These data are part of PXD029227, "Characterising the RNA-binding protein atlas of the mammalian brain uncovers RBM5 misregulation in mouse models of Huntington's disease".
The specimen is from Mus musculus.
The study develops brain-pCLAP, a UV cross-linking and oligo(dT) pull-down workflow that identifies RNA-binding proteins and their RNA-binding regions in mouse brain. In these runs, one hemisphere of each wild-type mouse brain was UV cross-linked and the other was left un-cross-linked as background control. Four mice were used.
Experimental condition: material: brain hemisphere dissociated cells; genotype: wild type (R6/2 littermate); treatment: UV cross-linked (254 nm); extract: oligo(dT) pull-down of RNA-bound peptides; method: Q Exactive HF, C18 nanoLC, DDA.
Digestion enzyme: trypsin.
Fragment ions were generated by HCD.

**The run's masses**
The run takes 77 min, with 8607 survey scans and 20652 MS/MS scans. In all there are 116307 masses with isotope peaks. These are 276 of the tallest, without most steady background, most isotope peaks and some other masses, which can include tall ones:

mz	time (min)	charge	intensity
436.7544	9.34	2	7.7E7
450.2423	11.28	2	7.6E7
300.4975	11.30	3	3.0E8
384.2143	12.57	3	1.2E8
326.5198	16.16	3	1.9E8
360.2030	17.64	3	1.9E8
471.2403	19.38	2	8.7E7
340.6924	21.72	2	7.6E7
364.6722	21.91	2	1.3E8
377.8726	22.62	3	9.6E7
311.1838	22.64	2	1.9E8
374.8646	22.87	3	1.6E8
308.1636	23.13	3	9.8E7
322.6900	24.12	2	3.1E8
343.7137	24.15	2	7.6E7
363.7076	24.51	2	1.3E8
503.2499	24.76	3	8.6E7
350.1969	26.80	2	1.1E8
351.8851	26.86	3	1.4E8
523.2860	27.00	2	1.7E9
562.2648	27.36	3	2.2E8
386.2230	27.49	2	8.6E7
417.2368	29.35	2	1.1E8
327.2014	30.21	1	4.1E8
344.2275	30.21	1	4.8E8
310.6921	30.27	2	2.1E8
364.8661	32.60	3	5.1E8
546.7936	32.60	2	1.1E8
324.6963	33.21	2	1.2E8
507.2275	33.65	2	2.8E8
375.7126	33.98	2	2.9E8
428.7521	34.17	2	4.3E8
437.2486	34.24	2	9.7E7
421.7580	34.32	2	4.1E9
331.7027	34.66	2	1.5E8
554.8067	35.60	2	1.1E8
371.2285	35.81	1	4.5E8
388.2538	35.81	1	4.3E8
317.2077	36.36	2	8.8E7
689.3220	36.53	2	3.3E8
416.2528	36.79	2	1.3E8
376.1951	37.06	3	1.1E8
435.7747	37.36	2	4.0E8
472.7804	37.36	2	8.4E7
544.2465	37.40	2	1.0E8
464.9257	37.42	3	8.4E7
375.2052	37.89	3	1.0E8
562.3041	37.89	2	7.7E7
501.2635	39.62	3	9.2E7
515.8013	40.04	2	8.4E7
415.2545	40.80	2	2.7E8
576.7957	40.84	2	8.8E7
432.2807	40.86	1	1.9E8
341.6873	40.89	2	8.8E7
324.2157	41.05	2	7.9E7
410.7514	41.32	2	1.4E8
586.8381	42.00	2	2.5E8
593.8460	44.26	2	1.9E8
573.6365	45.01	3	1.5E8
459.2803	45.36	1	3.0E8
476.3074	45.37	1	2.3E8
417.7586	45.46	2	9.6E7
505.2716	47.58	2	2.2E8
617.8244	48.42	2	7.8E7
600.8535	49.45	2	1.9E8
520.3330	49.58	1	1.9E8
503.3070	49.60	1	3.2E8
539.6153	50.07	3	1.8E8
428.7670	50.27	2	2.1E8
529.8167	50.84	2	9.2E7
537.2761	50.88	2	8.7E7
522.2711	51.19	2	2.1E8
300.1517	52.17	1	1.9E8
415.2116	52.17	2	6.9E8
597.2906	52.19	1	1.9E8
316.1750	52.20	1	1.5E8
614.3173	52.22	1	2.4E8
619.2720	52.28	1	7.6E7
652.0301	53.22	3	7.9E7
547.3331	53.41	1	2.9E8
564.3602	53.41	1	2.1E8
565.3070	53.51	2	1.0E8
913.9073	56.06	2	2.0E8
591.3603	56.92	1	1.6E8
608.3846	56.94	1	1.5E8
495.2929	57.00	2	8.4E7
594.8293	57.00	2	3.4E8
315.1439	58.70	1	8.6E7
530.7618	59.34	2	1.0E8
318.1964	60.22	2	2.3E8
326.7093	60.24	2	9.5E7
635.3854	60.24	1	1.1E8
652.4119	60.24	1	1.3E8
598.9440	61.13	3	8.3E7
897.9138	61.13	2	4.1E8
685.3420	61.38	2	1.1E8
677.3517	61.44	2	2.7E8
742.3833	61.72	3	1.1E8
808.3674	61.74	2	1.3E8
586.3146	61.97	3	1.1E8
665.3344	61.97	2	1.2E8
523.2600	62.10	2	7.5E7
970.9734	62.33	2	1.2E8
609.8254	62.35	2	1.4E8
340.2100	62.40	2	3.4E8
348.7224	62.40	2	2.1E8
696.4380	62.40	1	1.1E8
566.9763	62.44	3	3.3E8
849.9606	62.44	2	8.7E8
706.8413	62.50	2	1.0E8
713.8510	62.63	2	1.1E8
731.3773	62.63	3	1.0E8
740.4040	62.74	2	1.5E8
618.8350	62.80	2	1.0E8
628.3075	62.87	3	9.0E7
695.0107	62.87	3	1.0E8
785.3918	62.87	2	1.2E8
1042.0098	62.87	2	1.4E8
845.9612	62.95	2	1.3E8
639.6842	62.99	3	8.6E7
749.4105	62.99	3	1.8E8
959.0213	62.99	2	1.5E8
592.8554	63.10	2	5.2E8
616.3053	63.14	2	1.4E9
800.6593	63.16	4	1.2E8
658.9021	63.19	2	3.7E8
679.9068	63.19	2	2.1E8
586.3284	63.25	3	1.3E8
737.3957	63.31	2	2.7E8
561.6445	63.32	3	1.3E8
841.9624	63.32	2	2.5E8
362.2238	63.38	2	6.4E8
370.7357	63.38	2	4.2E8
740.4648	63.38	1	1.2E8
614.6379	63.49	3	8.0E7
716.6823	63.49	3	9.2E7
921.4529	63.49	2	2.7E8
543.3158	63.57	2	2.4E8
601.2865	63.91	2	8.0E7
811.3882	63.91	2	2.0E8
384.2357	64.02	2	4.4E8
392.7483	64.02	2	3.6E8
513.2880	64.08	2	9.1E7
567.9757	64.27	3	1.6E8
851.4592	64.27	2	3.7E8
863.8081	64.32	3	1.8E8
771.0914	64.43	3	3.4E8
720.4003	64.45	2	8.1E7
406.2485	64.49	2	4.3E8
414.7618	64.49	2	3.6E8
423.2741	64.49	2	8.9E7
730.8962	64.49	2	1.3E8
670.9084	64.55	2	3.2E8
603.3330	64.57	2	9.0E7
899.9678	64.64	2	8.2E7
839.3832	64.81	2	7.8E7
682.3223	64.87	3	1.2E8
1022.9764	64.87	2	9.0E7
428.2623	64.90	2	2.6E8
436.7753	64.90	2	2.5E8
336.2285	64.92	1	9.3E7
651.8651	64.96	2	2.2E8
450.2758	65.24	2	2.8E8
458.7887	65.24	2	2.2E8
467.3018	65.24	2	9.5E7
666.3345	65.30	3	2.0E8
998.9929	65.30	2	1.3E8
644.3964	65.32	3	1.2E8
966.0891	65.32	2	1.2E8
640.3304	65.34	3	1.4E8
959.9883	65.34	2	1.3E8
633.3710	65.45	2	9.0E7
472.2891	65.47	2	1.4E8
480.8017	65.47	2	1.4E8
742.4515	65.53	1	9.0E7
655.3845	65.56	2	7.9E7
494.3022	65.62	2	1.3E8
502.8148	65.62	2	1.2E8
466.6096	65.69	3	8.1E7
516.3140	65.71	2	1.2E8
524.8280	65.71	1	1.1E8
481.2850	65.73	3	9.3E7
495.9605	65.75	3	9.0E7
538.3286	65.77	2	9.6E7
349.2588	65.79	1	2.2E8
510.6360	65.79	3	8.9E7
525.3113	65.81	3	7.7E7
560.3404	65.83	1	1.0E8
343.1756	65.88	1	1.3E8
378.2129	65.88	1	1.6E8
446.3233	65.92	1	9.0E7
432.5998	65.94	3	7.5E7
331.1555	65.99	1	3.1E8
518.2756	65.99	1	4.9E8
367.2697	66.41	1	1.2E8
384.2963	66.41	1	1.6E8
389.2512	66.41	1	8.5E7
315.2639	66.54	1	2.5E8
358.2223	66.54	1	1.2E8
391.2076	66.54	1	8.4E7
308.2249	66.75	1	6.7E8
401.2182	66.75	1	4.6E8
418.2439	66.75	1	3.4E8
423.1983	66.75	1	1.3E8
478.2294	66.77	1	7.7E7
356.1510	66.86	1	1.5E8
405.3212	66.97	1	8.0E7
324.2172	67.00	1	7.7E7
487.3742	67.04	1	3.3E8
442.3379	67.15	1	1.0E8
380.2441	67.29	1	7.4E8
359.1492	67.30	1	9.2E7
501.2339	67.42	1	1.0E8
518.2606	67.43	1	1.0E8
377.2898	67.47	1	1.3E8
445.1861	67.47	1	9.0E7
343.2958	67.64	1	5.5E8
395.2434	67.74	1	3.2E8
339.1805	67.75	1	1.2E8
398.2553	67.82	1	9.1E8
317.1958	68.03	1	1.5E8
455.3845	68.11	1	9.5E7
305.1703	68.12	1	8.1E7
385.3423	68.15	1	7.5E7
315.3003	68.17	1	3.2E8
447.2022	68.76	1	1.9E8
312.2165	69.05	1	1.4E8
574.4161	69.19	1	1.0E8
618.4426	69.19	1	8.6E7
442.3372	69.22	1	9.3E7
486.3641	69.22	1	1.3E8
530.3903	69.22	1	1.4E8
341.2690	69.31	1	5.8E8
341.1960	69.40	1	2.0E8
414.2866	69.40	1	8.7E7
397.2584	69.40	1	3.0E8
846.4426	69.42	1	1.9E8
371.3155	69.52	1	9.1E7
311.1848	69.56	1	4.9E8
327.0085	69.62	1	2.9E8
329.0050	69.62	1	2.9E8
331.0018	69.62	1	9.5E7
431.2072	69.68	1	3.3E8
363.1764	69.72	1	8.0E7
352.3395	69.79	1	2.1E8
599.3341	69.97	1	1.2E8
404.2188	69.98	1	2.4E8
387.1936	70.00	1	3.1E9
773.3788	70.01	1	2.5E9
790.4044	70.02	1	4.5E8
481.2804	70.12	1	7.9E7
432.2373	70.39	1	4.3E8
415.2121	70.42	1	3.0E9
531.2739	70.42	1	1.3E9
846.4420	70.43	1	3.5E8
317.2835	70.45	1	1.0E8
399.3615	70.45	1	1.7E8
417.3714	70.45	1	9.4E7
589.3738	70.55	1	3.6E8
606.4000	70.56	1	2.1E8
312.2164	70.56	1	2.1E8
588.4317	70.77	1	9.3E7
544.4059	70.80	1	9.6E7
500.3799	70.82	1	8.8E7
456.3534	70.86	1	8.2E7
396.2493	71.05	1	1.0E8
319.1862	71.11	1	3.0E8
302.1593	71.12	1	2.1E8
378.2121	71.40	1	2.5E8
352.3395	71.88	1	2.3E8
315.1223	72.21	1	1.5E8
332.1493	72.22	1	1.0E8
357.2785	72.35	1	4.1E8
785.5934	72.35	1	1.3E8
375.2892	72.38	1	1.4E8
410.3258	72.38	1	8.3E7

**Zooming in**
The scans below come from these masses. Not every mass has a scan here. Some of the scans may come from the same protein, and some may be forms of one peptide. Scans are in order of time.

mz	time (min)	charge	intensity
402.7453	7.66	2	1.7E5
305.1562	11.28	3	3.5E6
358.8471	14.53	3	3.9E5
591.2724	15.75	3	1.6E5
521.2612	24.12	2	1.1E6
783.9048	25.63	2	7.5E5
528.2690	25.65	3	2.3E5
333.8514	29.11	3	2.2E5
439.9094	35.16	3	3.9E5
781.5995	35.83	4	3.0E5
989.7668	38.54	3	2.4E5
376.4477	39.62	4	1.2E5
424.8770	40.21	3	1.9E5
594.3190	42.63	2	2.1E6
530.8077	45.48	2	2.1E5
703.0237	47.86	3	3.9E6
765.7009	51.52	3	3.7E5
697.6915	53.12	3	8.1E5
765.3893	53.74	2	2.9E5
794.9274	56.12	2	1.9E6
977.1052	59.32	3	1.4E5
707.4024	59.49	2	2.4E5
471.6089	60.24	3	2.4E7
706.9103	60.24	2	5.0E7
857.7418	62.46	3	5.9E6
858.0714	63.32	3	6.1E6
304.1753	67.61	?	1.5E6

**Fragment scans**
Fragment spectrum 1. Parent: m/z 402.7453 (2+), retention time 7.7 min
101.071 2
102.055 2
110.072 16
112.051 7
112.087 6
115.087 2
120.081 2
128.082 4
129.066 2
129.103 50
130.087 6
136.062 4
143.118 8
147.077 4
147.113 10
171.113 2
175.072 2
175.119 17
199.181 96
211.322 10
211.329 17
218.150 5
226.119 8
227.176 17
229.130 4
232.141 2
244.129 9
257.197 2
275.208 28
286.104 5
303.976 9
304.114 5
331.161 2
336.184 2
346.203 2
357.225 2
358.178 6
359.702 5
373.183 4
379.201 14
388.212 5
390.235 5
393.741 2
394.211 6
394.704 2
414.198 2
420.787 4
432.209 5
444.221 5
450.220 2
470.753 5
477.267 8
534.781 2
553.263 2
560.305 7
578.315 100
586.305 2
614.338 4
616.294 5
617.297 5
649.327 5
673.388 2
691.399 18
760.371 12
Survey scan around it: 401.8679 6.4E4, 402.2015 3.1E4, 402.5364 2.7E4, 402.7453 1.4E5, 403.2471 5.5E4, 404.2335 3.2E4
Assigned peaks: y1 +K at 147.113, y2 +K at 275.208, y3 +D at 390.235, y4 +S at 477.267, y5 +T at 578.315, y6 +I at 691.399, y6^2 at 346.203, b2 +LI at 227.176, y1-H2O at 129.103, y1-NH3 at 130.087, y2-H2O at 257.197, y5-H2O at 560.305, y6-H2O at 673.388, a2 at 199.181, prec-H2O^2 at 393.741, internal DK at 244.129, internal TSD-H2O at 286.104, internal TSD at 304.114, internal SDK at 331.161, internal TSDK at 432.209
Sequence: LITSDKK (0.99)
Protein: Succinate--CoA ligase [ADP-forming] subunit beta, mitochondrial (Sucla2, Q9Z2I9)

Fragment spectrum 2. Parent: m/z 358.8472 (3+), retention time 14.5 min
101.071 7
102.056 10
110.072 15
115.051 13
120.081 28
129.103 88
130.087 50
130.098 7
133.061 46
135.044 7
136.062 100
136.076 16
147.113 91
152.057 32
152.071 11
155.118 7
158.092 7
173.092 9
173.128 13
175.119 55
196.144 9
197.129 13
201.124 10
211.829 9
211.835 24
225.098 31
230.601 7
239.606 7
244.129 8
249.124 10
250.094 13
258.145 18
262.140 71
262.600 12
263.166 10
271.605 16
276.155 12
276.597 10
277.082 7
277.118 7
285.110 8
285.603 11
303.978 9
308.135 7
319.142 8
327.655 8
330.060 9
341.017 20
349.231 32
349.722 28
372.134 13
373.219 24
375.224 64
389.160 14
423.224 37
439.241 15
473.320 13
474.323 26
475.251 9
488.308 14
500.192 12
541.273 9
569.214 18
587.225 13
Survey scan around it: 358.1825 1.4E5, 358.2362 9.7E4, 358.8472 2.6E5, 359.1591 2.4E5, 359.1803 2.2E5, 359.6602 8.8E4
Assigned peaks: y1 +K at 147.113, y2 +D at 262.140, y3 +I at 375.224, y4 +I at 488.308, b2 +SH at 225.098, b3 +M[Oxidation] at 372.134, b4 +Q at 500.192, b5 +S at 587.225, y1-H2O at 129.103, y1-NH3 at 130.087, y2-H2O at 244.129, b3-CH4SO at 308.135, b5-H2O at 569.214, b5-H2O^2 at 285.110, b5-NH3^2 at 285.603, imm Q at 101.071, imm H at 110.072
Sequence: SHM[Oxidation]QSIIDK (0.99)
Protein: Roquin-2 (Rc3h2, P0C090) (or a close relative)

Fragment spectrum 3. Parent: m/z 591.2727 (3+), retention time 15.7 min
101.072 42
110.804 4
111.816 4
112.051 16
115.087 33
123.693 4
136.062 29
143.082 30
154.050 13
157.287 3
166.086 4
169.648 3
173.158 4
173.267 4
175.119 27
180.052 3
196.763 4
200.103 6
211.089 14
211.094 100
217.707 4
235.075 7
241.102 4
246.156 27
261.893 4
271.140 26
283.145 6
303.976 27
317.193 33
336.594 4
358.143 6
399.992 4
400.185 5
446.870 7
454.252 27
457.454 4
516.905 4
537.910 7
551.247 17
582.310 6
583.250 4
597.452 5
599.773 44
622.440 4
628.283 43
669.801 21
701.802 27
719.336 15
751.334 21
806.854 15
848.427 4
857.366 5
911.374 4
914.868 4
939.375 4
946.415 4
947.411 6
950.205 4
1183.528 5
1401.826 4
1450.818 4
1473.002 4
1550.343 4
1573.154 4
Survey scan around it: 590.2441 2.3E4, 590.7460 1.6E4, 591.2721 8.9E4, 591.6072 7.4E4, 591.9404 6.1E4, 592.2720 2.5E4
Assigned peaks: y1 +R at 175.119, y2 +A at 246.156, y3 +A at 317.193, y4 +H at 454.252, y5 +Q at 582.310, y9^2 at 551.247, y10^2 +P at 599.773, y11^2 +G at 628.283, y12^2 +M[Oxidation] at 701.802, y13^2 +V at 751.334, b2 +AA at 143.082, b3 +Q at 271.140, y5-NH3^2 at 283.145, y12-CH4SO^2 at 669.801, y13-CH4SO^2 at 719.336, y14-NH3^2 at 806.854, a2 at 115.087, internal AQ at 200.103, imm Q at 101.072
Sequence: AAQVM[Oxidation]GPPDRC[Trioxidation]QHAAR (0.85); alternatively something unlisted (0.15)
Protein: Far upstream element (FUSE) binding protein 3 (Fubp3, Q3TIX6)

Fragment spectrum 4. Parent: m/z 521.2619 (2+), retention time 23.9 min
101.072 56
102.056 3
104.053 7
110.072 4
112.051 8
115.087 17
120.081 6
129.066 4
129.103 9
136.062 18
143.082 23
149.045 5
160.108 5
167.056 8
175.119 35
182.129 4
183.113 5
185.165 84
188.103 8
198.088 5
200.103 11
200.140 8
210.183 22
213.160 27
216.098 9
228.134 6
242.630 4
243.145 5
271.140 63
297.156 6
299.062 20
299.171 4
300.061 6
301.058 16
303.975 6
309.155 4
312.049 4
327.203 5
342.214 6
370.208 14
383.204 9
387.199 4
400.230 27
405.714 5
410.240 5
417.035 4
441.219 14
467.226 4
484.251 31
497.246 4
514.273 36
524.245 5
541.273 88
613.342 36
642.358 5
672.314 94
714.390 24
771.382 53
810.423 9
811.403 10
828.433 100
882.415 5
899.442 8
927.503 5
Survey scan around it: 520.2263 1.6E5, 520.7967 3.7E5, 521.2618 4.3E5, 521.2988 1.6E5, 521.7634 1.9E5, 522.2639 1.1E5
Relative to scan 3, the neutral mass is about 730.29 Da lighter. The peaks in common include that scan's b2, b3 and y1.
Assigned peaks: y1 +R at 175.119, y3 +PD at 387.199, y4 +P at 484.251, y5 +G at 541.273, y6 +M at 672.314, y7 +V at 771.382, y8 +Q at 899.442, b2 +AA at 143.082, b3 +Q at 271.140, b4 +V at 370.208, y4-NH3 at 467.226, y5-NH3 at 524.245, y8-NH3 at 882.415, y8-H2O^2 at 441.219, a2 at 115.087, a3 at 243.145, a4 at 342.214, internal AQ at 200.103, internal QV-CO at 200.140, internal QV at 228.134, internal AQV at 299.171, imm Q at 101.072, imm M at 104.053
Sequence: AAQVMGPPDR (0.99)
Protein: Far upstream element (FUSE) binding protein 3 (Fubp3, Q3TIX6)

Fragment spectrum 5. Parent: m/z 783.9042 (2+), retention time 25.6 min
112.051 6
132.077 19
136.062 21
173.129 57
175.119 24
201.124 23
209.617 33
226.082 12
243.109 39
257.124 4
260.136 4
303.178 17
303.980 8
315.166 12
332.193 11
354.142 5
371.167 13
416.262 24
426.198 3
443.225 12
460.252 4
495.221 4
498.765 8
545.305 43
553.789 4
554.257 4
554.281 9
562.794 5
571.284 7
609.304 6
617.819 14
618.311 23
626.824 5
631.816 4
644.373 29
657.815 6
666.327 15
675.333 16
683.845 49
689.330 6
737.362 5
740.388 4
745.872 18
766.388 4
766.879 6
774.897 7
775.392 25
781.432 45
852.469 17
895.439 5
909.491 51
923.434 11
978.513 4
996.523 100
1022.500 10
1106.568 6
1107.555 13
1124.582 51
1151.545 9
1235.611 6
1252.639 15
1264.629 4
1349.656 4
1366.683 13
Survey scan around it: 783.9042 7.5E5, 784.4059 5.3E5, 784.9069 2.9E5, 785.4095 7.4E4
Assigned peaks: y1 +R at 175.119, y2 +Q at 303.178, y3 +L at 416.262, y4 +E at 545.305, y5 +V at 644.373, y6 +H at 781.432, y7 +A at 852.469, y8 +G at 909.491, y9 +S at 996.523, y9^2 at 498.765, y10 +Q at 1124.582, y10^2 at 562.794, y11 +Q at 1252.639, y11^2 at 626.824, y12 +N at 1366.683, y12^2 at 683.845, y13^2 +I at 740.388, b2 +SI at 201.124, b3 +N at 315.166, b4 +Q at 443.225, b5 +Q at 571.284, b9 at 923.434, b10 +V at 1022.500, b11 +E at 1151.545, b12 +L at 1264.629, y9-H2O at 978.513, y10-H2O at 1106.568, y10-NH3 at 1107.555, y10-H2O^2 at 553.789, y10-NH3^2 at 554.281, y11-NH3 at 1235.611, y11-H2O^2 at 617.819, y11-NH3^2 at 618.311, y12-NH3 at 1349.656, y12-NH3^2 at 675.333, b4-NH3 at 426.198, b5-NH3 at 554.257, a2 at 173.129, a9 at 895.439, prec-H2O^2 at 774.897, prec-NH3^2 at 775.392, internal NQ at 243.109, internal QQ at 257.124, internal NQQ at 371.167
Sequence: SINQQSGAHVELQR (0.99)
Protein: Far upstream element (FUSE) binding protein 3 (Fubp3, Q3TIX6)

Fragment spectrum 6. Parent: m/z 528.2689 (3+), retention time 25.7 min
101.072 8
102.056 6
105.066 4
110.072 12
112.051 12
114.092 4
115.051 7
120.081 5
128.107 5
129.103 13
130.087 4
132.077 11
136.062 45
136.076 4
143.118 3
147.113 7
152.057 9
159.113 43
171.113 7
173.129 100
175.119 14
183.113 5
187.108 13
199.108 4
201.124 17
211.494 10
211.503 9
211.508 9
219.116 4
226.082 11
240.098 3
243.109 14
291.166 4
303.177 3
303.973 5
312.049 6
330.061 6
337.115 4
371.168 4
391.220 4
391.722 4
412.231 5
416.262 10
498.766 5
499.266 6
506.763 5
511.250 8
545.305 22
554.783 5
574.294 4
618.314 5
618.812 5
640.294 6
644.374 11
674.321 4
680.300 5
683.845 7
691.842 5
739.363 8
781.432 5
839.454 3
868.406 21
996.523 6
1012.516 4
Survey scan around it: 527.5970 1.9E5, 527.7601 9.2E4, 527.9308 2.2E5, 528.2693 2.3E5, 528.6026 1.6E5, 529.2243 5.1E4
Assigned peaks: none made
Sequence: no peptide assigned

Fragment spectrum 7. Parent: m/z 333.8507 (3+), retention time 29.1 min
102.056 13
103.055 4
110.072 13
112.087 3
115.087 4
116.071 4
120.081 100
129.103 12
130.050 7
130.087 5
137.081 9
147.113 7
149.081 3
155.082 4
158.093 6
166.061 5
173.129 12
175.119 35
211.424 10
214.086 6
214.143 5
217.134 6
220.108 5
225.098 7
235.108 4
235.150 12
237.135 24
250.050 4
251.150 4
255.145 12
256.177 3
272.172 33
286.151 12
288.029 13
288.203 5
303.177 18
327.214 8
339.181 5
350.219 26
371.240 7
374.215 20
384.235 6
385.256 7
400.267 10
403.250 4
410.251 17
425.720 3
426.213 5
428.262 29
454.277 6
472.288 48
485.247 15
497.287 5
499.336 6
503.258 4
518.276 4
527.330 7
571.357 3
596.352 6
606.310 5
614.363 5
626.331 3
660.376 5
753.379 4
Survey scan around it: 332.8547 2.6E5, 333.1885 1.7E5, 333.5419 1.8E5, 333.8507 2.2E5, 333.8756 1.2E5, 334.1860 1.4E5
Assigned peaks: y1 +R at 175.119, y2 +Q at 303.177, y3 +A at 374.215, y4 +E at 503.258, b2 +VH at 237.135, b3 +L at 350.219, b4 +F at 497.287, b5 +E at 626.331, y1-NH3 at 158.093, y2-NH3 at 286.151, y4-H2O at 485.247, internal HL at 251.150, imm E at 102.056, imm H at 110.072, imm R-NH3 at 112.087, imm F at 120.081
Sequence: VHLFEAQR (0.99)
Protein: Roquin-2 (Rc3h2, P0C090)

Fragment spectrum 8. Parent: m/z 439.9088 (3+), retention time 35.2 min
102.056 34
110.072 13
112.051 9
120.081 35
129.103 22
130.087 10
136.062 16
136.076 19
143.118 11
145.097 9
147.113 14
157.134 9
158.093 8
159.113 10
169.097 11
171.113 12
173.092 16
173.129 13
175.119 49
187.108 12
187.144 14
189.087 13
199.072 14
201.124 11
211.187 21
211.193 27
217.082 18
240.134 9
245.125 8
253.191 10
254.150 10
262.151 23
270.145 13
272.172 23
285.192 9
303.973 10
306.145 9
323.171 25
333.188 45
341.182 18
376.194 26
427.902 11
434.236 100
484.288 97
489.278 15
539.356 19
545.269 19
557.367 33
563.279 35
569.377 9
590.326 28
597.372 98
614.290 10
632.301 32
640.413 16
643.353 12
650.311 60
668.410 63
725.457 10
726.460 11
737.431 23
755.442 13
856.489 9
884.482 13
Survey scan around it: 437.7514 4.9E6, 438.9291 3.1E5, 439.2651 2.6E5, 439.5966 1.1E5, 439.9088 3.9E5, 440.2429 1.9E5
Assigned peaks: y1 +R at 175.119, y2 +S at 262.151, y3 +A at 333.188, y4 +T at 434.236, y5 +E at 563.279, y6 +S at 650.311, b4 at 484.288, b5 +L at 597.372, b6 +A at 668.410, b7 +S at 755.442, b8 +E at 884.482, y1-NH3 at 158.093, y2-NH3 at 245.125, y5-H2O at 545.269, y6-H2O at 632.301, b7-H2O at 737.431, a5 at 569.377, a6 at 640.413, a8 at 856.489, internal TA-CO at 145.097, internal TA at 173.092, internal SE-CO at 189.087, internal SE-H2O at 199.072, internal SE at 217.082, imm E at 102.056
Sequence: IRVDLASETASR (0.99)
Protein: RNA-binding protein 34 (Rbm34, Q8C5L7)

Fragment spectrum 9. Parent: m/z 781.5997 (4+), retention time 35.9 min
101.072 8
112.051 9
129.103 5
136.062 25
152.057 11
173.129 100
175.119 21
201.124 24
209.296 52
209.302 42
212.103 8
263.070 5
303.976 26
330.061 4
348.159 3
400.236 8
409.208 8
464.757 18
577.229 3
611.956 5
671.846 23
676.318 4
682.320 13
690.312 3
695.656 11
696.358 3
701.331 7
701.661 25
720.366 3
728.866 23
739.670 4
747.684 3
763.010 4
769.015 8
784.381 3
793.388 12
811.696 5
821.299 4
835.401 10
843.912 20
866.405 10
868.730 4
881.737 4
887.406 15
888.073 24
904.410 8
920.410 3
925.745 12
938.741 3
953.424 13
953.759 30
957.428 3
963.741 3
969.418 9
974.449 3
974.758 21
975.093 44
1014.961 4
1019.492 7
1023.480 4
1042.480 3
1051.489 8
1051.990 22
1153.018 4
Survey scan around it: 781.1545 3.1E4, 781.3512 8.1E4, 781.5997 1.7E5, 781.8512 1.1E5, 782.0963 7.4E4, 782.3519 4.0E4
Assigned peaks: y1 +R at 175.119, y6^2 at 400.236, y7^2 +E at 464.757, y11^2 at 671.846, y12^2 +N at 728.866, y13^2 +E at 793.388, y14^2 +T at 843.912, y15^3 +M[Oxidation] at 611.956, y17^2 +PN[Deamidated] at 1023.480, y18^2 +G at 1051.990, y18^3 at 701.661, y20^2 +SD at 1153.018, y20^3 at 769.015, b2 +TV at 201.124, b9 at 904.410, y13-H2O^2 at 784.381, y14-NH3^2 at 835.401, y17-NH3^2 at 1014.961, a2 at 173.129, internal N[Deamidated]M[Oxidation] at 263.070, imm Q at 101.072
Sequence: TVMDGALESDGPN[Deamidated]M[Oxidation]TENGLEDESRPQRR as its M+2 isotope (0.60); alternatively TVMDGALESDGPNM[Oxidation]TENGLEDESRPQRR as its M+3 isotope (0.25); alternatively something unlisted (0.15)
Deamidation and a 13C precursor both add about 1 Da.
Protein: RNA-binding protein FXR2 (Fxr2, Q9WVR4)

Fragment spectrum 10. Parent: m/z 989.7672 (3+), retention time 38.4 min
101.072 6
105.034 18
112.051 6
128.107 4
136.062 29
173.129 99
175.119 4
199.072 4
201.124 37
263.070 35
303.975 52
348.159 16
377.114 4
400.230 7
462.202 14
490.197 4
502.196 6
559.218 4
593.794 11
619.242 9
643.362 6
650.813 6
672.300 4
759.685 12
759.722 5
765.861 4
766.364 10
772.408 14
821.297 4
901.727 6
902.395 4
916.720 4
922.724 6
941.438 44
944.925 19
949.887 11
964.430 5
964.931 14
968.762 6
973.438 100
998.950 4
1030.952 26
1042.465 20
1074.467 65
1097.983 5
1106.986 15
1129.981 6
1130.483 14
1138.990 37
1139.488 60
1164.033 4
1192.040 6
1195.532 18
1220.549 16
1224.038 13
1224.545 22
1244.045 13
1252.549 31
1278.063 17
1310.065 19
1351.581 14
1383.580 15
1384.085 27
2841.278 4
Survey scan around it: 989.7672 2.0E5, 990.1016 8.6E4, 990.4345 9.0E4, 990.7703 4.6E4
Assigned peaks: y1 +R at 175.119, y3 +PQ at 400.230, y5 +SR at 643.362, y6 +E at 772.408, y10^2 at 593.794, y11^2 +N at 650.813, y13^2 +TE at 765.861, y16^2 +PNM[Oxidation] at 944.925, y17^2 +G at 973.438, y18^2 +D at 1030.952, y19^2 +S at 1074.467, y20^2 +E at 1138.990, y21^2 +L at 1195.532, b2 +TV at 201.124, y17-CH4SO^2 at 941.438, y17-H2O^2 at 964.430, y17-NH3^2 at 964.931, y18-CH4SO^2 at 998.950, y19-CH4SO^2 at 1042.465, y20-CH4SO^2 at 1106.986, y20-H2O^2 at 1129.981, y20-NH3^2 at 1130.483, a2 at 173.129, imm Q at 101.072, y13^2+i at 766.364, y20^2+i at 1139.488
Sequence: TVMDGALESDGPNM[Oxidation]TENGLEDESRPQR as its M+3 isotope (0.80); alternatively TVMDGALESDGP[Oxidation]NMTENGLEDESRPQR as its M+3 isotope (0.10)
The site of the modification is ambiguous.
Protein: RNA-binding protein FXR2 (Fxr2, Q9WVR4)

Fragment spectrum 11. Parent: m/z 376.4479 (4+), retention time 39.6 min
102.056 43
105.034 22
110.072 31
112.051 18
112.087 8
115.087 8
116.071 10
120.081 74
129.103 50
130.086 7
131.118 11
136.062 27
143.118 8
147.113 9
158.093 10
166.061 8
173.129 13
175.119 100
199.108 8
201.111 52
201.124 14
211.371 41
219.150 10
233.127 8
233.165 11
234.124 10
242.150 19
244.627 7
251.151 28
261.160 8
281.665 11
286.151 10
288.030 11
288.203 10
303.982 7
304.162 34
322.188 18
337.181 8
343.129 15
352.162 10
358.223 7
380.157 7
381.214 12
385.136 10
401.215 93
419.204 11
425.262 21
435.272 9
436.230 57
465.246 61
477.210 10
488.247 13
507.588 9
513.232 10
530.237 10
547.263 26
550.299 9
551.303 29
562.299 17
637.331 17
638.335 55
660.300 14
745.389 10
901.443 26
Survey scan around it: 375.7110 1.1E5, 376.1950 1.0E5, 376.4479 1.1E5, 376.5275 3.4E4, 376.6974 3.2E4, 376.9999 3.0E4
Assigned peaks: y1 +R at 175.119, y2 +E at 304.162, y3 +P at 401.215, y3^2 at 201.111, y4 +S at 488.247, y4^2 at 244.627, b2 +IQ at 242.150, b8 at 901.443, y1-NH3 at 158.093, y2-H2O at 286.151, internal PDDG at 385.136, imm E at 102.056, imm R-NH3 at 112.087, imm F at 120.081
Sequence: IQFKPDDGISPER as its M+1 isotope (0.99)
Protein: Far upstream element (FUSE) binding protein 3 (Fubp3, Q3TIX6)

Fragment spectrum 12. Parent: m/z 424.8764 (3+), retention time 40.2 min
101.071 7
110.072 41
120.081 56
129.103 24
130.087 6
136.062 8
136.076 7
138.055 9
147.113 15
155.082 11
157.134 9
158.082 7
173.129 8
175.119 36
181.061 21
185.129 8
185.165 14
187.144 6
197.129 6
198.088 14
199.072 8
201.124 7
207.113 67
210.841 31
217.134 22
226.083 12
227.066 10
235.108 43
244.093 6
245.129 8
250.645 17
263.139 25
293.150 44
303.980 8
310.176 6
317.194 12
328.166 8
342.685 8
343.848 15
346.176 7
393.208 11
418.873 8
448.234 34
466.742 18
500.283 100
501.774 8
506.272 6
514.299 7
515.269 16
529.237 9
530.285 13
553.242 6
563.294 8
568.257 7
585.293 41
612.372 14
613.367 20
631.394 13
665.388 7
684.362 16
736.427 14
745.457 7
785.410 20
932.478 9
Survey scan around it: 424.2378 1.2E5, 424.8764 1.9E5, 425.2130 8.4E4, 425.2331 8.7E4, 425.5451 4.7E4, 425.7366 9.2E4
Assigned peaks: y1 +R at 175.119, y3 +AA at 317.194, y4 +M at 448.234, y5 +H at 585.293, y5^2 at 293.150, y6 +V at 684.362, y6^2 at 342.685, y7 +T at 785.410, y7^2 at 393.208, y8 +F at 932.478, y8^2 at 466.742, y9^2 +P at 515.269, y9^3 at 343.848, b2 +QD at 244.093, b2-H2O at 226.083, b2-NH3 at 227.066, a1 at 101.071, prec-H2O^3 at 418.873, internal PFT-H2O at 328.166, internal PFT at 346.176, imm H at 110.072, imm F at 120.081
Sequence: QDPFTVHMAAR (0.99)
Protein: V-type proton ATPase subunit H (Atp6v1h, Q8BVE3)

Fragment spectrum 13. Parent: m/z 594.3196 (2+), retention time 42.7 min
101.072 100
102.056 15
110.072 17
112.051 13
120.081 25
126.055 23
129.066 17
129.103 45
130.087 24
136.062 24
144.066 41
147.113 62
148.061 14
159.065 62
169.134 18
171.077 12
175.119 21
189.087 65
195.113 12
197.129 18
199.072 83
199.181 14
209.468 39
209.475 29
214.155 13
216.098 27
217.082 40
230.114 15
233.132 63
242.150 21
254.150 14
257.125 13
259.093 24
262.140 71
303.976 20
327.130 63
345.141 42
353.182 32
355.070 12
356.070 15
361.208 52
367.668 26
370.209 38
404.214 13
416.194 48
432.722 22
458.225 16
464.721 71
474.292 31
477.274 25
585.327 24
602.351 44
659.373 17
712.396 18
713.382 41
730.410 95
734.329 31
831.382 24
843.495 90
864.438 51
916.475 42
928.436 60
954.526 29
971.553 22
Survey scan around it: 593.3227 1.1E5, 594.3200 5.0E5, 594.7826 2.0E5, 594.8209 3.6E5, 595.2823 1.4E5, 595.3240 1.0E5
Assigned peaks: y1 +K at 147.113, y2 +D at 262.140, y3 +V at 361.208, y4 +I at 474.292, y5 +Q at 602.351, y6 +Q at 730.410, y7 +L at 843.495, y8 +Q at 971.553, b2 +DT at 217.082, b3 +Q at 345.141, b4 +L at 458.225, y1-H2O at 129.103, y1-NH3 at 130.087, y5-NH3 at 585.327, y6-H2O at 712.396, y6-NH3 at 713.382, y8-NH3 at 954.526, y8-H2O^2 at 477.274, b2-H2O at 199.072, b3-H2O at 327.130, a2 at 189.087, internal QL-CO at 214.155, internal TQ at 230.114, internal QL at 242.150, internal QQ at 257.125, internal QLQ at 370.209, imm Q at 101.072
Sequence: DTQLQQIVDK (0.99)
Protein: Calcineurin subunit B type 1 (Ppp3r1, Q63810)

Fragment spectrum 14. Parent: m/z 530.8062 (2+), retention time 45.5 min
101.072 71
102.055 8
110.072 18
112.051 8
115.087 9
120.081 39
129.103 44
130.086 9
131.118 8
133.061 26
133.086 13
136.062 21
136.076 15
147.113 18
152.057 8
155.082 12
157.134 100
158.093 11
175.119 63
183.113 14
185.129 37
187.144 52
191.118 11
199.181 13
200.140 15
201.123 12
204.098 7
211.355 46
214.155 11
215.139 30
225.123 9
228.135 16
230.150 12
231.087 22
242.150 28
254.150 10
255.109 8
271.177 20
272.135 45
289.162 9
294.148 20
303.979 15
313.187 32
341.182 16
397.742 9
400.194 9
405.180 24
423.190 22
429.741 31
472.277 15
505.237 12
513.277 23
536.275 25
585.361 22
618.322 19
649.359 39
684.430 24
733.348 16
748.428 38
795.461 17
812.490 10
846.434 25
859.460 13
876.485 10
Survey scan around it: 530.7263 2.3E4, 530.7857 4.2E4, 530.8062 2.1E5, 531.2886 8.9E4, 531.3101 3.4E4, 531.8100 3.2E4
Assigned peaks: y1 +K at 147.113, y2 +M[Oxidation] at 294.148, y3 +E at 423.190, y4 +I at 536.275, y5 +L at 649.359, y6 +V at 748.428, y7 +Q at 876.485, b2 +AL at 185.129, b3 +Q at 313.187, y1-H2O at 129.103, y1-NH3 at 130.086, y2-CH4SO at 230.150, y3-H2O at 405.180, y4-CH4SO at 472.277, y5-CH4SO at 585.361, y6-CH4SO at 684.430, y7-CH4SO at 812.490, y7-NH3 at 859.460, y7-H2O^2 at 429.741, a2 at 157.134, imm Q at 101.072, imm E at 102.055
Sequence: ALQVLIEM[Oxidation]K (0.99)
Protein: Pentatricopeptide repeat-containing protein 2, mitochondrial (Ptcd2, Q8R3K3)

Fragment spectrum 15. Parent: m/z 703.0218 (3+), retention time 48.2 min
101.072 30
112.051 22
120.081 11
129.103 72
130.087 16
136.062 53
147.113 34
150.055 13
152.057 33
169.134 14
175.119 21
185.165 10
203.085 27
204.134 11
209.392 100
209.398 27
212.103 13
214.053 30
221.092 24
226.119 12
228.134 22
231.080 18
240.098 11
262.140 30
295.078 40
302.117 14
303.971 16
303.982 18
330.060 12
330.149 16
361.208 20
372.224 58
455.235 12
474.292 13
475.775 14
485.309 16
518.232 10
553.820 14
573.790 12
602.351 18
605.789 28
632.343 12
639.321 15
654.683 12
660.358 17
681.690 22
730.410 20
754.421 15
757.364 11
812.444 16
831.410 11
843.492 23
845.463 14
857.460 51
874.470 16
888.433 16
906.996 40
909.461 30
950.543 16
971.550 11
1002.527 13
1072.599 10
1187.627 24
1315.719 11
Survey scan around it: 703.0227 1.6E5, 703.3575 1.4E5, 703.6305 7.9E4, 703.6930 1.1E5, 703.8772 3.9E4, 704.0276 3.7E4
Compared with scan 13, the neutral mass is about 919.42 Da heavier. Shared peaks include that scan's y1, y2, y3, y4, y5, y6, y7 and y8.
Assigned peaks: y1 +K at 147.113, y2 +D at 262.140, y3 +V at 361.208, y4 +I at 474.292, y5 +Q at 602.351, y6 +Q at 730.410, y7 +L at 843.492, y8 +Q at 971.550, y9 +T at 1072.599, y10 +D at 1187.627, y11 +K at 1315.719, y15^2 at 857.460, y16^2 +V at 906.996, b2 +M[Oxidation]M[Oxidation] at 295.078, b9^2 at 518.232, y1-H2O at 129.103, y1-NH3 at 130.087, b2-CH4SO at 231.080, b3-CH4SO at 330.149, prec-CH4SO^3 at 681.690, imm Q at 101.072
Sequence: M[Oxidation]M[Oxidation]VGNNLKDTQLQQIVDK (0.99)
Protein: Calcineurin subunit B type 1 (Ppp3r1, Q63810)

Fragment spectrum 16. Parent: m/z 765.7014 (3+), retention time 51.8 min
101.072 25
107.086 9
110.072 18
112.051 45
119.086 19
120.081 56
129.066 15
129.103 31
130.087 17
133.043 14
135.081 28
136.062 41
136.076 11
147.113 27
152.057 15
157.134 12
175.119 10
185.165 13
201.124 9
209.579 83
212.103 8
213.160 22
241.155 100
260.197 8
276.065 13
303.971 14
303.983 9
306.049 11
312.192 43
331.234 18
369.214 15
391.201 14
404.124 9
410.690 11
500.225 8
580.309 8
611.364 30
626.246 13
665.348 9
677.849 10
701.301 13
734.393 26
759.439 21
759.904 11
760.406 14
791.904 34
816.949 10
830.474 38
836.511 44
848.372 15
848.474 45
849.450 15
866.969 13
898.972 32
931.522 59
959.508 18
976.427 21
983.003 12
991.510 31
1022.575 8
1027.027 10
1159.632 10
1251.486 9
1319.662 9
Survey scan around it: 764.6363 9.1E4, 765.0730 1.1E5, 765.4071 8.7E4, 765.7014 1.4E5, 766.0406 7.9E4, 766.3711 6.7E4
Assigned peaks: y1 +K at 147.113, y2 +L at 260.197, y3 +A at 331.234, y7 at 759.439, y8 +A at 830.474, y9 +T at 931.522, y11 +DL at 1159.632, y12 +C[Carbamidomethyl] at 1319.662, b4 at 500.225, b7 +GSG at 701.301, b8 +F at 848.372, b9 +Q at 976.427, b11 +C[Carbamidomethyl]D at 1251.486, b11^2 at 626.246, y1-H2O at 129.103, y1-NH3 at 130.087, internal QC[Carbamidomethyl]D at 404.124, imm Q at 101.072, imm H at 110.072, imm F at 120.081, imm C(cam) at 133.043
Sequence: FSHQGSGFQC[Carbamidomethyl]DLTANNSIALK (0.99)
Protein: Poly(A) RNA polymerase, mitochondrial (Mtpap, Q9D0D3)

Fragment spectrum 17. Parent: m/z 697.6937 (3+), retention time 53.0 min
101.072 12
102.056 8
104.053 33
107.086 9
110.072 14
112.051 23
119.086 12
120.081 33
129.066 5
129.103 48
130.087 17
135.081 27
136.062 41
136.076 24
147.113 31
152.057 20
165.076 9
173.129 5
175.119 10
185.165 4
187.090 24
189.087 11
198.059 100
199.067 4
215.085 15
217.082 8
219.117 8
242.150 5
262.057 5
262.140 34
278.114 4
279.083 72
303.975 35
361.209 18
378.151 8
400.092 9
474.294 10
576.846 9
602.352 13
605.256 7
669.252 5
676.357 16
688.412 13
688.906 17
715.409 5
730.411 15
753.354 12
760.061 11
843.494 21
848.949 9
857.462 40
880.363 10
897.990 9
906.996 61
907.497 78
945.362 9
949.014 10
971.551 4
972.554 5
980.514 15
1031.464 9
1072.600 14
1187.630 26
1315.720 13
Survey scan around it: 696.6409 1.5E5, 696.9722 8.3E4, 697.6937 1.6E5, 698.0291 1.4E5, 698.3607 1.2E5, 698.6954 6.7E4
Compared with scan 15, this peptide measures about 15.98 Da lighter. Recurring here: scan 15's y6, y7, y8, y9, y10, y11, y15^2 and y16^2.
Assigned peaks: y1 +K at 147.113, y2 +D at 262.140, y3 +V at 361.209, y4 +I at 474.294, y5 +Q at 602.352, y6 +Q at 730.411, y7 +L at 843.494, y8 +Q at 971.551, y9 +T at 1072.600, y10 +D at 1187.630, y11 +K at 1315.720, y15^2 at 857.462, y16^2 +V at 906.996, y17^2 +M[Oxidation] at 980.514, b2 +MM[Oxidation] at 279.083, b3 +V at 378.151, y1-H2O at 129.103, y1-NH3 at 130.087, y15-NH3^2 at 848.949, y16-H2O^2 at 897.990, b2-CH4SO at 215.085, prec-CH4SO^3 at 676.357, imm Q at 101.072, imm M at 104.053, y16^2+i at 907.497, y8+i at 972.554
Sequence: MM[Oxidation]VGNNLKDTQLQQIVDK (0.95); alternatively M[Oxidation]MVGNNLKDTQLQQIVDK (0.05)
The site of the modification is ambiguous.
Protein: Calcineurin subunit B type 1 (Ppp3r1, Q63810)

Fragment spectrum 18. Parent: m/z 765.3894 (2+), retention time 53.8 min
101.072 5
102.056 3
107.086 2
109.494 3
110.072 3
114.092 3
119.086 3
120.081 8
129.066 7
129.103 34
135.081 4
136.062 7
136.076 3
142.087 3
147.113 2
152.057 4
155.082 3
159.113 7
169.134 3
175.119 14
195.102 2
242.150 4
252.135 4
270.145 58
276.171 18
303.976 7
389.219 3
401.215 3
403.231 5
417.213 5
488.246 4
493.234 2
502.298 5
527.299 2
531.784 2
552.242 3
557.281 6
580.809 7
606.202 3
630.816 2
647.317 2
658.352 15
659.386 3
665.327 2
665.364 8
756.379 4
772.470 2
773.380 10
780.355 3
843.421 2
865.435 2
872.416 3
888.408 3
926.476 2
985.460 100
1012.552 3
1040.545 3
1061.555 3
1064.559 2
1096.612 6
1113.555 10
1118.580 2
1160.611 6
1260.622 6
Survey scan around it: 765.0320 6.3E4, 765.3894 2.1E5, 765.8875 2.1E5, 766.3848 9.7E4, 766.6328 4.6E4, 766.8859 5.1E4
Assigned peaks: y1 +R at 175.119, y3 +PE at 401.215, y4 +S at 488.246, y6 +GI at 658.352, y7 +D at 773.380, y8 +D at 888.408, y9 +P at 985.460, y9^2 at 493.234, y10 +K at 1113.555, y10^2 at 557.281, y11 +F at 1260.622, y11^2 at 630.816, b1 +[Formyl]-I at 142.087, b2 +Q at 270.145, b3 +F at 417.213, b7 at 872.416, b2-H2O at 252.135, b4-H2O at 527.299, a1 at 114.092, a2 at 242.150, a3 at 389.219, prec-H2O^2 at 756.379, internal FK at 276.171, imm Q at 101.072, imm E at 102.056, imm F at 120.081
Sequence: [Formyl]-IQFKPDDGISPER (0.85); alternatively something unlisted (0.15)
Protein: Far upstream element (FUSE) binding protein 3 (Fubp3, Q3TIX6)

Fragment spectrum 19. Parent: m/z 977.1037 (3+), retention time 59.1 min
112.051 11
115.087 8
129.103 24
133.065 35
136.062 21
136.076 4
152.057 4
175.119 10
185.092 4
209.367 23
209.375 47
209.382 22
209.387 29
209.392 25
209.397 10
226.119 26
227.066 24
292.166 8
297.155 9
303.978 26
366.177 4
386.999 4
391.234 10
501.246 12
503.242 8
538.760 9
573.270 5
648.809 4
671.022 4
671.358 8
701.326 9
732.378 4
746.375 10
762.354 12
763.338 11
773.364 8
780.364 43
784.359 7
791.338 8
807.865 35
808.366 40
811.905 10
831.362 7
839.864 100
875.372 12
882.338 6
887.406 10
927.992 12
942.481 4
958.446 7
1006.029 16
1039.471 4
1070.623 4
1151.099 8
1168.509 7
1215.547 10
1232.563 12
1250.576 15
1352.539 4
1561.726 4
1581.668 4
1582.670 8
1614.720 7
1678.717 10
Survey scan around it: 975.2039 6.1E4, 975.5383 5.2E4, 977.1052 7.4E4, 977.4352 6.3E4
Assigned peaks: y1 +R at 175.119, y3 +YY at 501.246, y5 +AE at 701.326, y6 +W at 887.406, y7 +A at 958.446, y12 at 1581.668, y12^2 at 791.338, y13 +P at 1678.717, y13^2 at 839.864, b8 at 780.364, b10^2 +PQ at 503.242, b11^2 +A at 538.760, b13 +SS at 1250.576, y13-CH4SO at 1614.720, y13-CH4SO^2 at 807.865, b8-H2O at 762.354, b8-NH3 at 763.338, b12-H2O^2 at 573.270, b13-H2O at 1232.563, internal APQ at 297.155, imm Y at 136.076, y13-CH4SO^2+i at 808.366, y12+i at 1582.670
Sequence: QSHPTSAAPQASSPPDYTM[Oxidation]AWAEYYR as its M+1 isotope (0.90)
Protein: Far upstream element (FUSE) binding protein 3 (Fubp3, Q3TIX6)

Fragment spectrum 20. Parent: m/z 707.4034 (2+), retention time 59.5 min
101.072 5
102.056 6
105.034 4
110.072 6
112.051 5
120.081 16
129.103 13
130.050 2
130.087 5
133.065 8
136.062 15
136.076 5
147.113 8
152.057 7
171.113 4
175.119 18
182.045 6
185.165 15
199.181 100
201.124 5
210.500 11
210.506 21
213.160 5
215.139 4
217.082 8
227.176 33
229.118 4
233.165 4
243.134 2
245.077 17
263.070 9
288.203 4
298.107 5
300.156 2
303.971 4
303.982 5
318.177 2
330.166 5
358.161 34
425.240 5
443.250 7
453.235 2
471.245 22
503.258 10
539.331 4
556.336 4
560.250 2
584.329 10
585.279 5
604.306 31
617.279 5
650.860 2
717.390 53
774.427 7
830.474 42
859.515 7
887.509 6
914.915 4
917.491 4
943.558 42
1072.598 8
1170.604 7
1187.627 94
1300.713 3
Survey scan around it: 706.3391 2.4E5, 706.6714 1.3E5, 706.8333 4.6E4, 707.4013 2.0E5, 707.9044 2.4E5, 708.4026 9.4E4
Assigned peaks: y1 +R at 175.119, y4 +AQE at 503.258, y5 +T at 604.306, y6 +L at 717.390, y7 +I at 830.474, y8 +L at 943.558, y9 +E at 1072.598, y10 +N[Deamidated] at 1187.627, y11 +I at 1300.713, y11^2 at 650.860, b2 +II at 227.176, b4 +N[Deamidated]E at 471.245, b5 +L at 584.329, y10-NH3 at 1170.604, b4-H2O at 453.235, a2 at 199.181, a4 at 443.250, a5 at 556.336, internal IN[Deamidated]-CO at 201.124, internal LT at 215.139, internal N[Deamidated]E-CO at 217.082, internal IN[Deamidated] at 229.118, internal EL at 243.134, internal N[Deamidated]E at 245.077, internal IN[Deamidated]E at 358.161, imm Q at 101.072, imm E at 102.056
Sequence: IIN[Deamidated]ELILTAQER (0.99)
Protein: Far upstream element (FUSE) binding protein 3 (Fubp3, Q3TIX6)

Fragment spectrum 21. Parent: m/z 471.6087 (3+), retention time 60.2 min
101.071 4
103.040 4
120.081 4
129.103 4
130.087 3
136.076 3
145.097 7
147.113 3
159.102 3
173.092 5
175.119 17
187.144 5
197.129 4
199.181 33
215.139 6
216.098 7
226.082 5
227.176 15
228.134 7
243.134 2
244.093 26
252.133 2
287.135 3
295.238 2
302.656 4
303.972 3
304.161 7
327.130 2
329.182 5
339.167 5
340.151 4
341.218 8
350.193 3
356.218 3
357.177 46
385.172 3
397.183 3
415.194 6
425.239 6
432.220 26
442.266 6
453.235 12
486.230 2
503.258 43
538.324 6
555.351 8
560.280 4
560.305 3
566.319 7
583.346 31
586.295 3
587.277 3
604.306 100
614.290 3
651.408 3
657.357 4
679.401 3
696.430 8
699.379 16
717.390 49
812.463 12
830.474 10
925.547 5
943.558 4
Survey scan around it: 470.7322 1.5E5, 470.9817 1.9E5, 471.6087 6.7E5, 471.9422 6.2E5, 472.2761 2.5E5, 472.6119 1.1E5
Against scan 20, this peptide measures about 0.99 Da lighter. Shared peaks include scan 20's b2, y1, y4, y5, y6, y7 and y8. Moved by the same mass: scan 20's b5 to 583.346.
Assigned peaks: y1 +R at 175.119, y2 +E at 304.161, y3 +Q at 432.220, y4 +A at 503.258, y4^2 at 252.133, y5 +T at 604.306, y5^2 at 302.656, y6 +L at 717.390, y7 +I at 830.474, y8 +L at 943.558, b2 +II at 227.176, b3 +N at 341.218, b5 +EL at 583.346, b6 +I at 696.430, y2-NH3 at 287.135, y3-NH3 at 415.194, y4-NH3 at 486.230, y5-H2O at 586.295, y5-NH3 at 587.277, y6-H2O at 699.379, y6-H2O^2 at 350.193, y7-H2O at 812.463, y8-H2O at 925.547, b4-NH3 at 453.235, b5-NH3 at 566.319, b6-NH3 at 679.401, a2 at 199.181, a5 at 555.351, internal TA-CO at 145.097, internal TA at 173.092, internal LT-CO at 187.144, internal LT-H2O at 197.129, internal LT at 215.139, internal NE-CO at 216.098, internal NE-H2O at 226.082, internal IN at 228.134, internal EL at 243.134, internal NE at 244.093, internal INE-H2O at 339.167, internal ELI at 356.218, internal INE at 357.177, imm Q at 101.071
Sequence: IINELILTAQER (0.99)
Protein: Far upstream element (FUSE) binding protein 3 (Fubp3, Q3TIX6)

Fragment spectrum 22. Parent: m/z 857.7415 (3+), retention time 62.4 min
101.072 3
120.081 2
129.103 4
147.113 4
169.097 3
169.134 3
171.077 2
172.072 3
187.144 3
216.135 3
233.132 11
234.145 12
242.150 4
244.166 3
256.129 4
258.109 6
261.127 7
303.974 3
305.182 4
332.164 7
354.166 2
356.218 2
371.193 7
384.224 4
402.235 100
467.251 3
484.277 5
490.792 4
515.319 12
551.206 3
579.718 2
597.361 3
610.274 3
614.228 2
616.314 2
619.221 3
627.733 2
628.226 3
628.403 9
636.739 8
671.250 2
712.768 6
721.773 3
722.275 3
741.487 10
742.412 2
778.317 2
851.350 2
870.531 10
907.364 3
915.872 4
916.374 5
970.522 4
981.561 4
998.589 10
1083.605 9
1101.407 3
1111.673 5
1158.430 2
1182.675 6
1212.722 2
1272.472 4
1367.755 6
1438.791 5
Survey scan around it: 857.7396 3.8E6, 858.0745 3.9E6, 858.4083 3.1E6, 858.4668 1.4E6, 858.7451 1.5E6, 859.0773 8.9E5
Assigned peaks: y1 +K at 147.113, y2 +S at 234.145, y3 +A at 305.182, y4 +P at 402.235, y5 +I at 515.319, y6 +L at 628.403, y7 +L at 741.487, y8 +E at 870.531, y9 +Q at 998.589, y10 +I at 1111.673, y11 +T at 1212.722, b2 +NG at 172.072, b6 at 610.274, b10 at 1101.407, b10^2 at 551.206, b11 +G at 1158.430, b11^2 at 579.718, b12 +N at 1272.472, b12^2 at 636.739, b16^2 at 851.350, b17^2 +E at 915.872, y1-H2O at 129.103, y2-H2O at 216.135, y4-H2O at 384.224, y9-NH3 at 981.561, y9-H2O^2 at 490.792, b12-H2O^2 at 627.733, b12-NH3^2 at 628.226, b13-H2O^2 at 671.250, b14-H2O^2 at 721.773, b15-H2O^2 at 778.317, b17-NH3^2 at 907.364, internal PA at 169.097, internal IQ at 242.150, internal PAS at 256.129, internal QE at 258.109, internal ELL at 356.218, internal IQE at 371.193, internal IQEL at 484.277, imm Q at 101.072, imm F at 120.081, b14-H2O^2+i at 722.275, b17^2+i at 916.374
Sequence: NGPGFHNDM[Oxidation]DGNSTIQELLIPASK (0.99)
Protein: Far upstream element (FUSE) binding protein 3 (Fubp3, Q3TIX6)

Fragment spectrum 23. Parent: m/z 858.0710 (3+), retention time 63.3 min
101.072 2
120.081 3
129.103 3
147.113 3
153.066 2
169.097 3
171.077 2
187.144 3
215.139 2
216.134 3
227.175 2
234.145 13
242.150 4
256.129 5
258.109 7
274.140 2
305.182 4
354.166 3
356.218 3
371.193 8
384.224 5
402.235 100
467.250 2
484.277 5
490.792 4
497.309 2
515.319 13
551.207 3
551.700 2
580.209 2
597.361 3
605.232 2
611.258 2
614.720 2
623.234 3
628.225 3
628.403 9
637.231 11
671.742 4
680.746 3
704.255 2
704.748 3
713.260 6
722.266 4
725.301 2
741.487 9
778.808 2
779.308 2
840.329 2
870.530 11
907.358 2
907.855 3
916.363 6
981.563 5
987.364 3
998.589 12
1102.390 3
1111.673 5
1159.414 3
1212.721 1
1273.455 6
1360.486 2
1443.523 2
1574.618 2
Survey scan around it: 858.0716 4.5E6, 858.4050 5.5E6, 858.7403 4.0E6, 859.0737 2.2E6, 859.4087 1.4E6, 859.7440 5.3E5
Compared with scan 22, the neutral mass is about 0.99 Da heavier. The peaks in common include scan 22's y4, y5, y6, y7, y8, y9, y10 and y11. Shifted by that mass, divided by the ion's charge: scan 22's b6 to 611.258, b10 to 1102.390, b10^2 to 551.700, b11 to 1159.414, b11^2 to 580.209.
Assigned peaks: y1 +K at 147.113, y2 +S at 234.145, y3 +A at 305.182, y4 +P at 402.235, y5 +I at 515.319, y6 +L at 628.403, y7 +L at 741.487, y8 +E at 870.530, y9 +Q at 998.589, y10 +I at 1111.673, y11 +T at 1212.721, b6 at 611.258, b7 +N at 725.301, b8 +D at 840.329, b9 +M[Oxidation] at 987.364, b10 +D at 1102.390, b10^2 at 551.700, b11 +G at 1159.414, b11^2 at 580.209, b12 +N at 1273.455, b12^2 at 637.231, b13 +S at 1360.486, b13^2 at 680.746, b15 +TI at 1574.618, b17^2 +QE at 916.363, y1-H2O at 129.103, y2-H2O at 216.134, y4-H2O at 384.224, y5-H2O at 497.309, y9-NH3 at 981.563, y9-H2O^2 at 490.792, b12-H2O^2 at 628.225, b13-H2O^2 at 671.742, b14-H2O at 1443.523, b14-H2O^2 at 722.266, b15-H2O^2 at 778.808, b17-H2O^2 at 907.358, b17-NH3^2 at 907.855, internal PA at 169.097, internal TI-CO at 187.144, internal TI at 215.139, internal LL at 227.175, internal IQ at 242.150, internal PAS at 256.129, internal QE at 258.109, internal ELL at 356.218, internal IQE at 371.193, internal IQEL at 484.277, imm Q at 101.072, imm F at 120.081, b15-H2O^2+i at 779.308
Sequence: N[Deamidated]GPGFHNDM[Oxidation]DGNSTIQELLIPASK (0.95)
Protein: Far upstream element (FUSE) binding protein 3 (Fubp3, Q3TIX6)

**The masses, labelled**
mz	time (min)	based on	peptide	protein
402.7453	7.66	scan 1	LITSDKK	Sucla2
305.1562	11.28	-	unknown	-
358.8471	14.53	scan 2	SHM[Oxidation]QSIIDK	Rc3h2 (or a close relative)
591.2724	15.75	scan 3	AAQVM[Oxidation]GPPDRC[Trioxidation]QHAAR	Fubp3
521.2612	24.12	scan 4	AAQVMGPPDR	Fubp3
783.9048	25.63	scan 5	SINQQSGAHVELQR	Fubp3
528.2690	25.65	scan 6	unknown	-
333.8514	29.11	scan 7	VHLFEAQR	Rc3h2
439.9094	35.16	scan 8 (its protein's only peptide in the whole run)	IRVDLASETASR	Rbm34 (rests on one peptide)
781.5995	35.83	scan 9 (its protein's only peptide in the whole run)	TVMDGALESDGPN[Deamidated]M[Oxidation]TENGLEDESRPQRR as its M+2 isotope (uncertain)	Fxr2 (rests on one peptide)
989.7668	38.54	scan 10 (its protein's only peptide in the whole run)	TVMDGALESDGPNM[Oxidation]TENGLEDESRPQR as its M+3 isotope (site uncertain)	Fxr2 (rests on one peptide)
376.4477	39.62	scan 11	IQFKPDDGISPER as its M+1 isotope	Fubp3
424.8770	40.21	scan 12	QDPFTVHMAAR	Atp6v1h
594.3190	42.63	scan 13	DTQLQQIVDK	Ppp3r1
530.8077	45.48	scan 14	ALQVLIEM[Oxidation]K	Ptcd2
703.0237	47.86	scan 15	M[Oxidation]M[Oxidation]VGNNLKDTQLQQIVDK	Ppp3r1
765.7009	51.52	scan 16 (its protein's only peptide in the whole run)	FSHQGSGFQC[Carbamidomethyl]DLTANNSIALK	Mtpap (rests on one peptide)
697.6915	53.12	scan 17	MM[Oxidation]VGNNLKDTQLQQIVDK (site uncertain)	Ppp3r1
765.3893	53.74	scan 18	[Formyl]-IQFKPDDGISPER	Fubp3
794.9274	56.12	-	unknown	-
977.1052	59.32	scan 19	QSHPTSAAPQASSPPDYTM[Oxidation]AWAEYYR as its M+1 isotope	Fubp3
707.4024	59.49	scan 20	IIN[Deamidated]ELILTAQER	Fubp3
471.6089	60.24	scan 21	IINELILTAQER	Fubp3
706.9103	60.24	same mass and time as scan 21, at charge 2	IINELILTAQER	Fubp3
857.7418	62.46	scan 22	NGPGFHNDM[Oxidation]DGNSTIQELLIPASK	Fubp3
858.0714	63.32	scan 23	N[Deamidated]GPGFHNDM[Oxidation]DGNSTIQELLIPASK	Fubp3
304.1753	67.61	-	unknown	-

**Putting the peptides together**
- Scans 2 and 7: 2 peptides of Roquin-2 (Rc3h2, P0C090). These scans cover residues 312-320 and 876-883 of its 1187 residues. 1 of the peptides could also come from a close relative.
- Scans 3, 4, 5, 11, 18, 19, 20, 21, 22 and 23: 7 peptides of Far upstream element (FUSE) binding protein 3 (Fubp3, Q3TIX6). These scans cover residues 150-173, 287-327, 379-392 and 524-549 of its 575 residues.
- Scans 9 and 10: 2 peptides of RNA-binding protein FXR2 (Fxr2, Q9WVR4). These scans cover residues 559-586 of its 673 residues.
- Scans 13, 15 and 17: 2 peptides of Calcineurin subunit B type 1 (Ppp3r1, Q63810). These scans cover residues 118-135 of its 170 residues.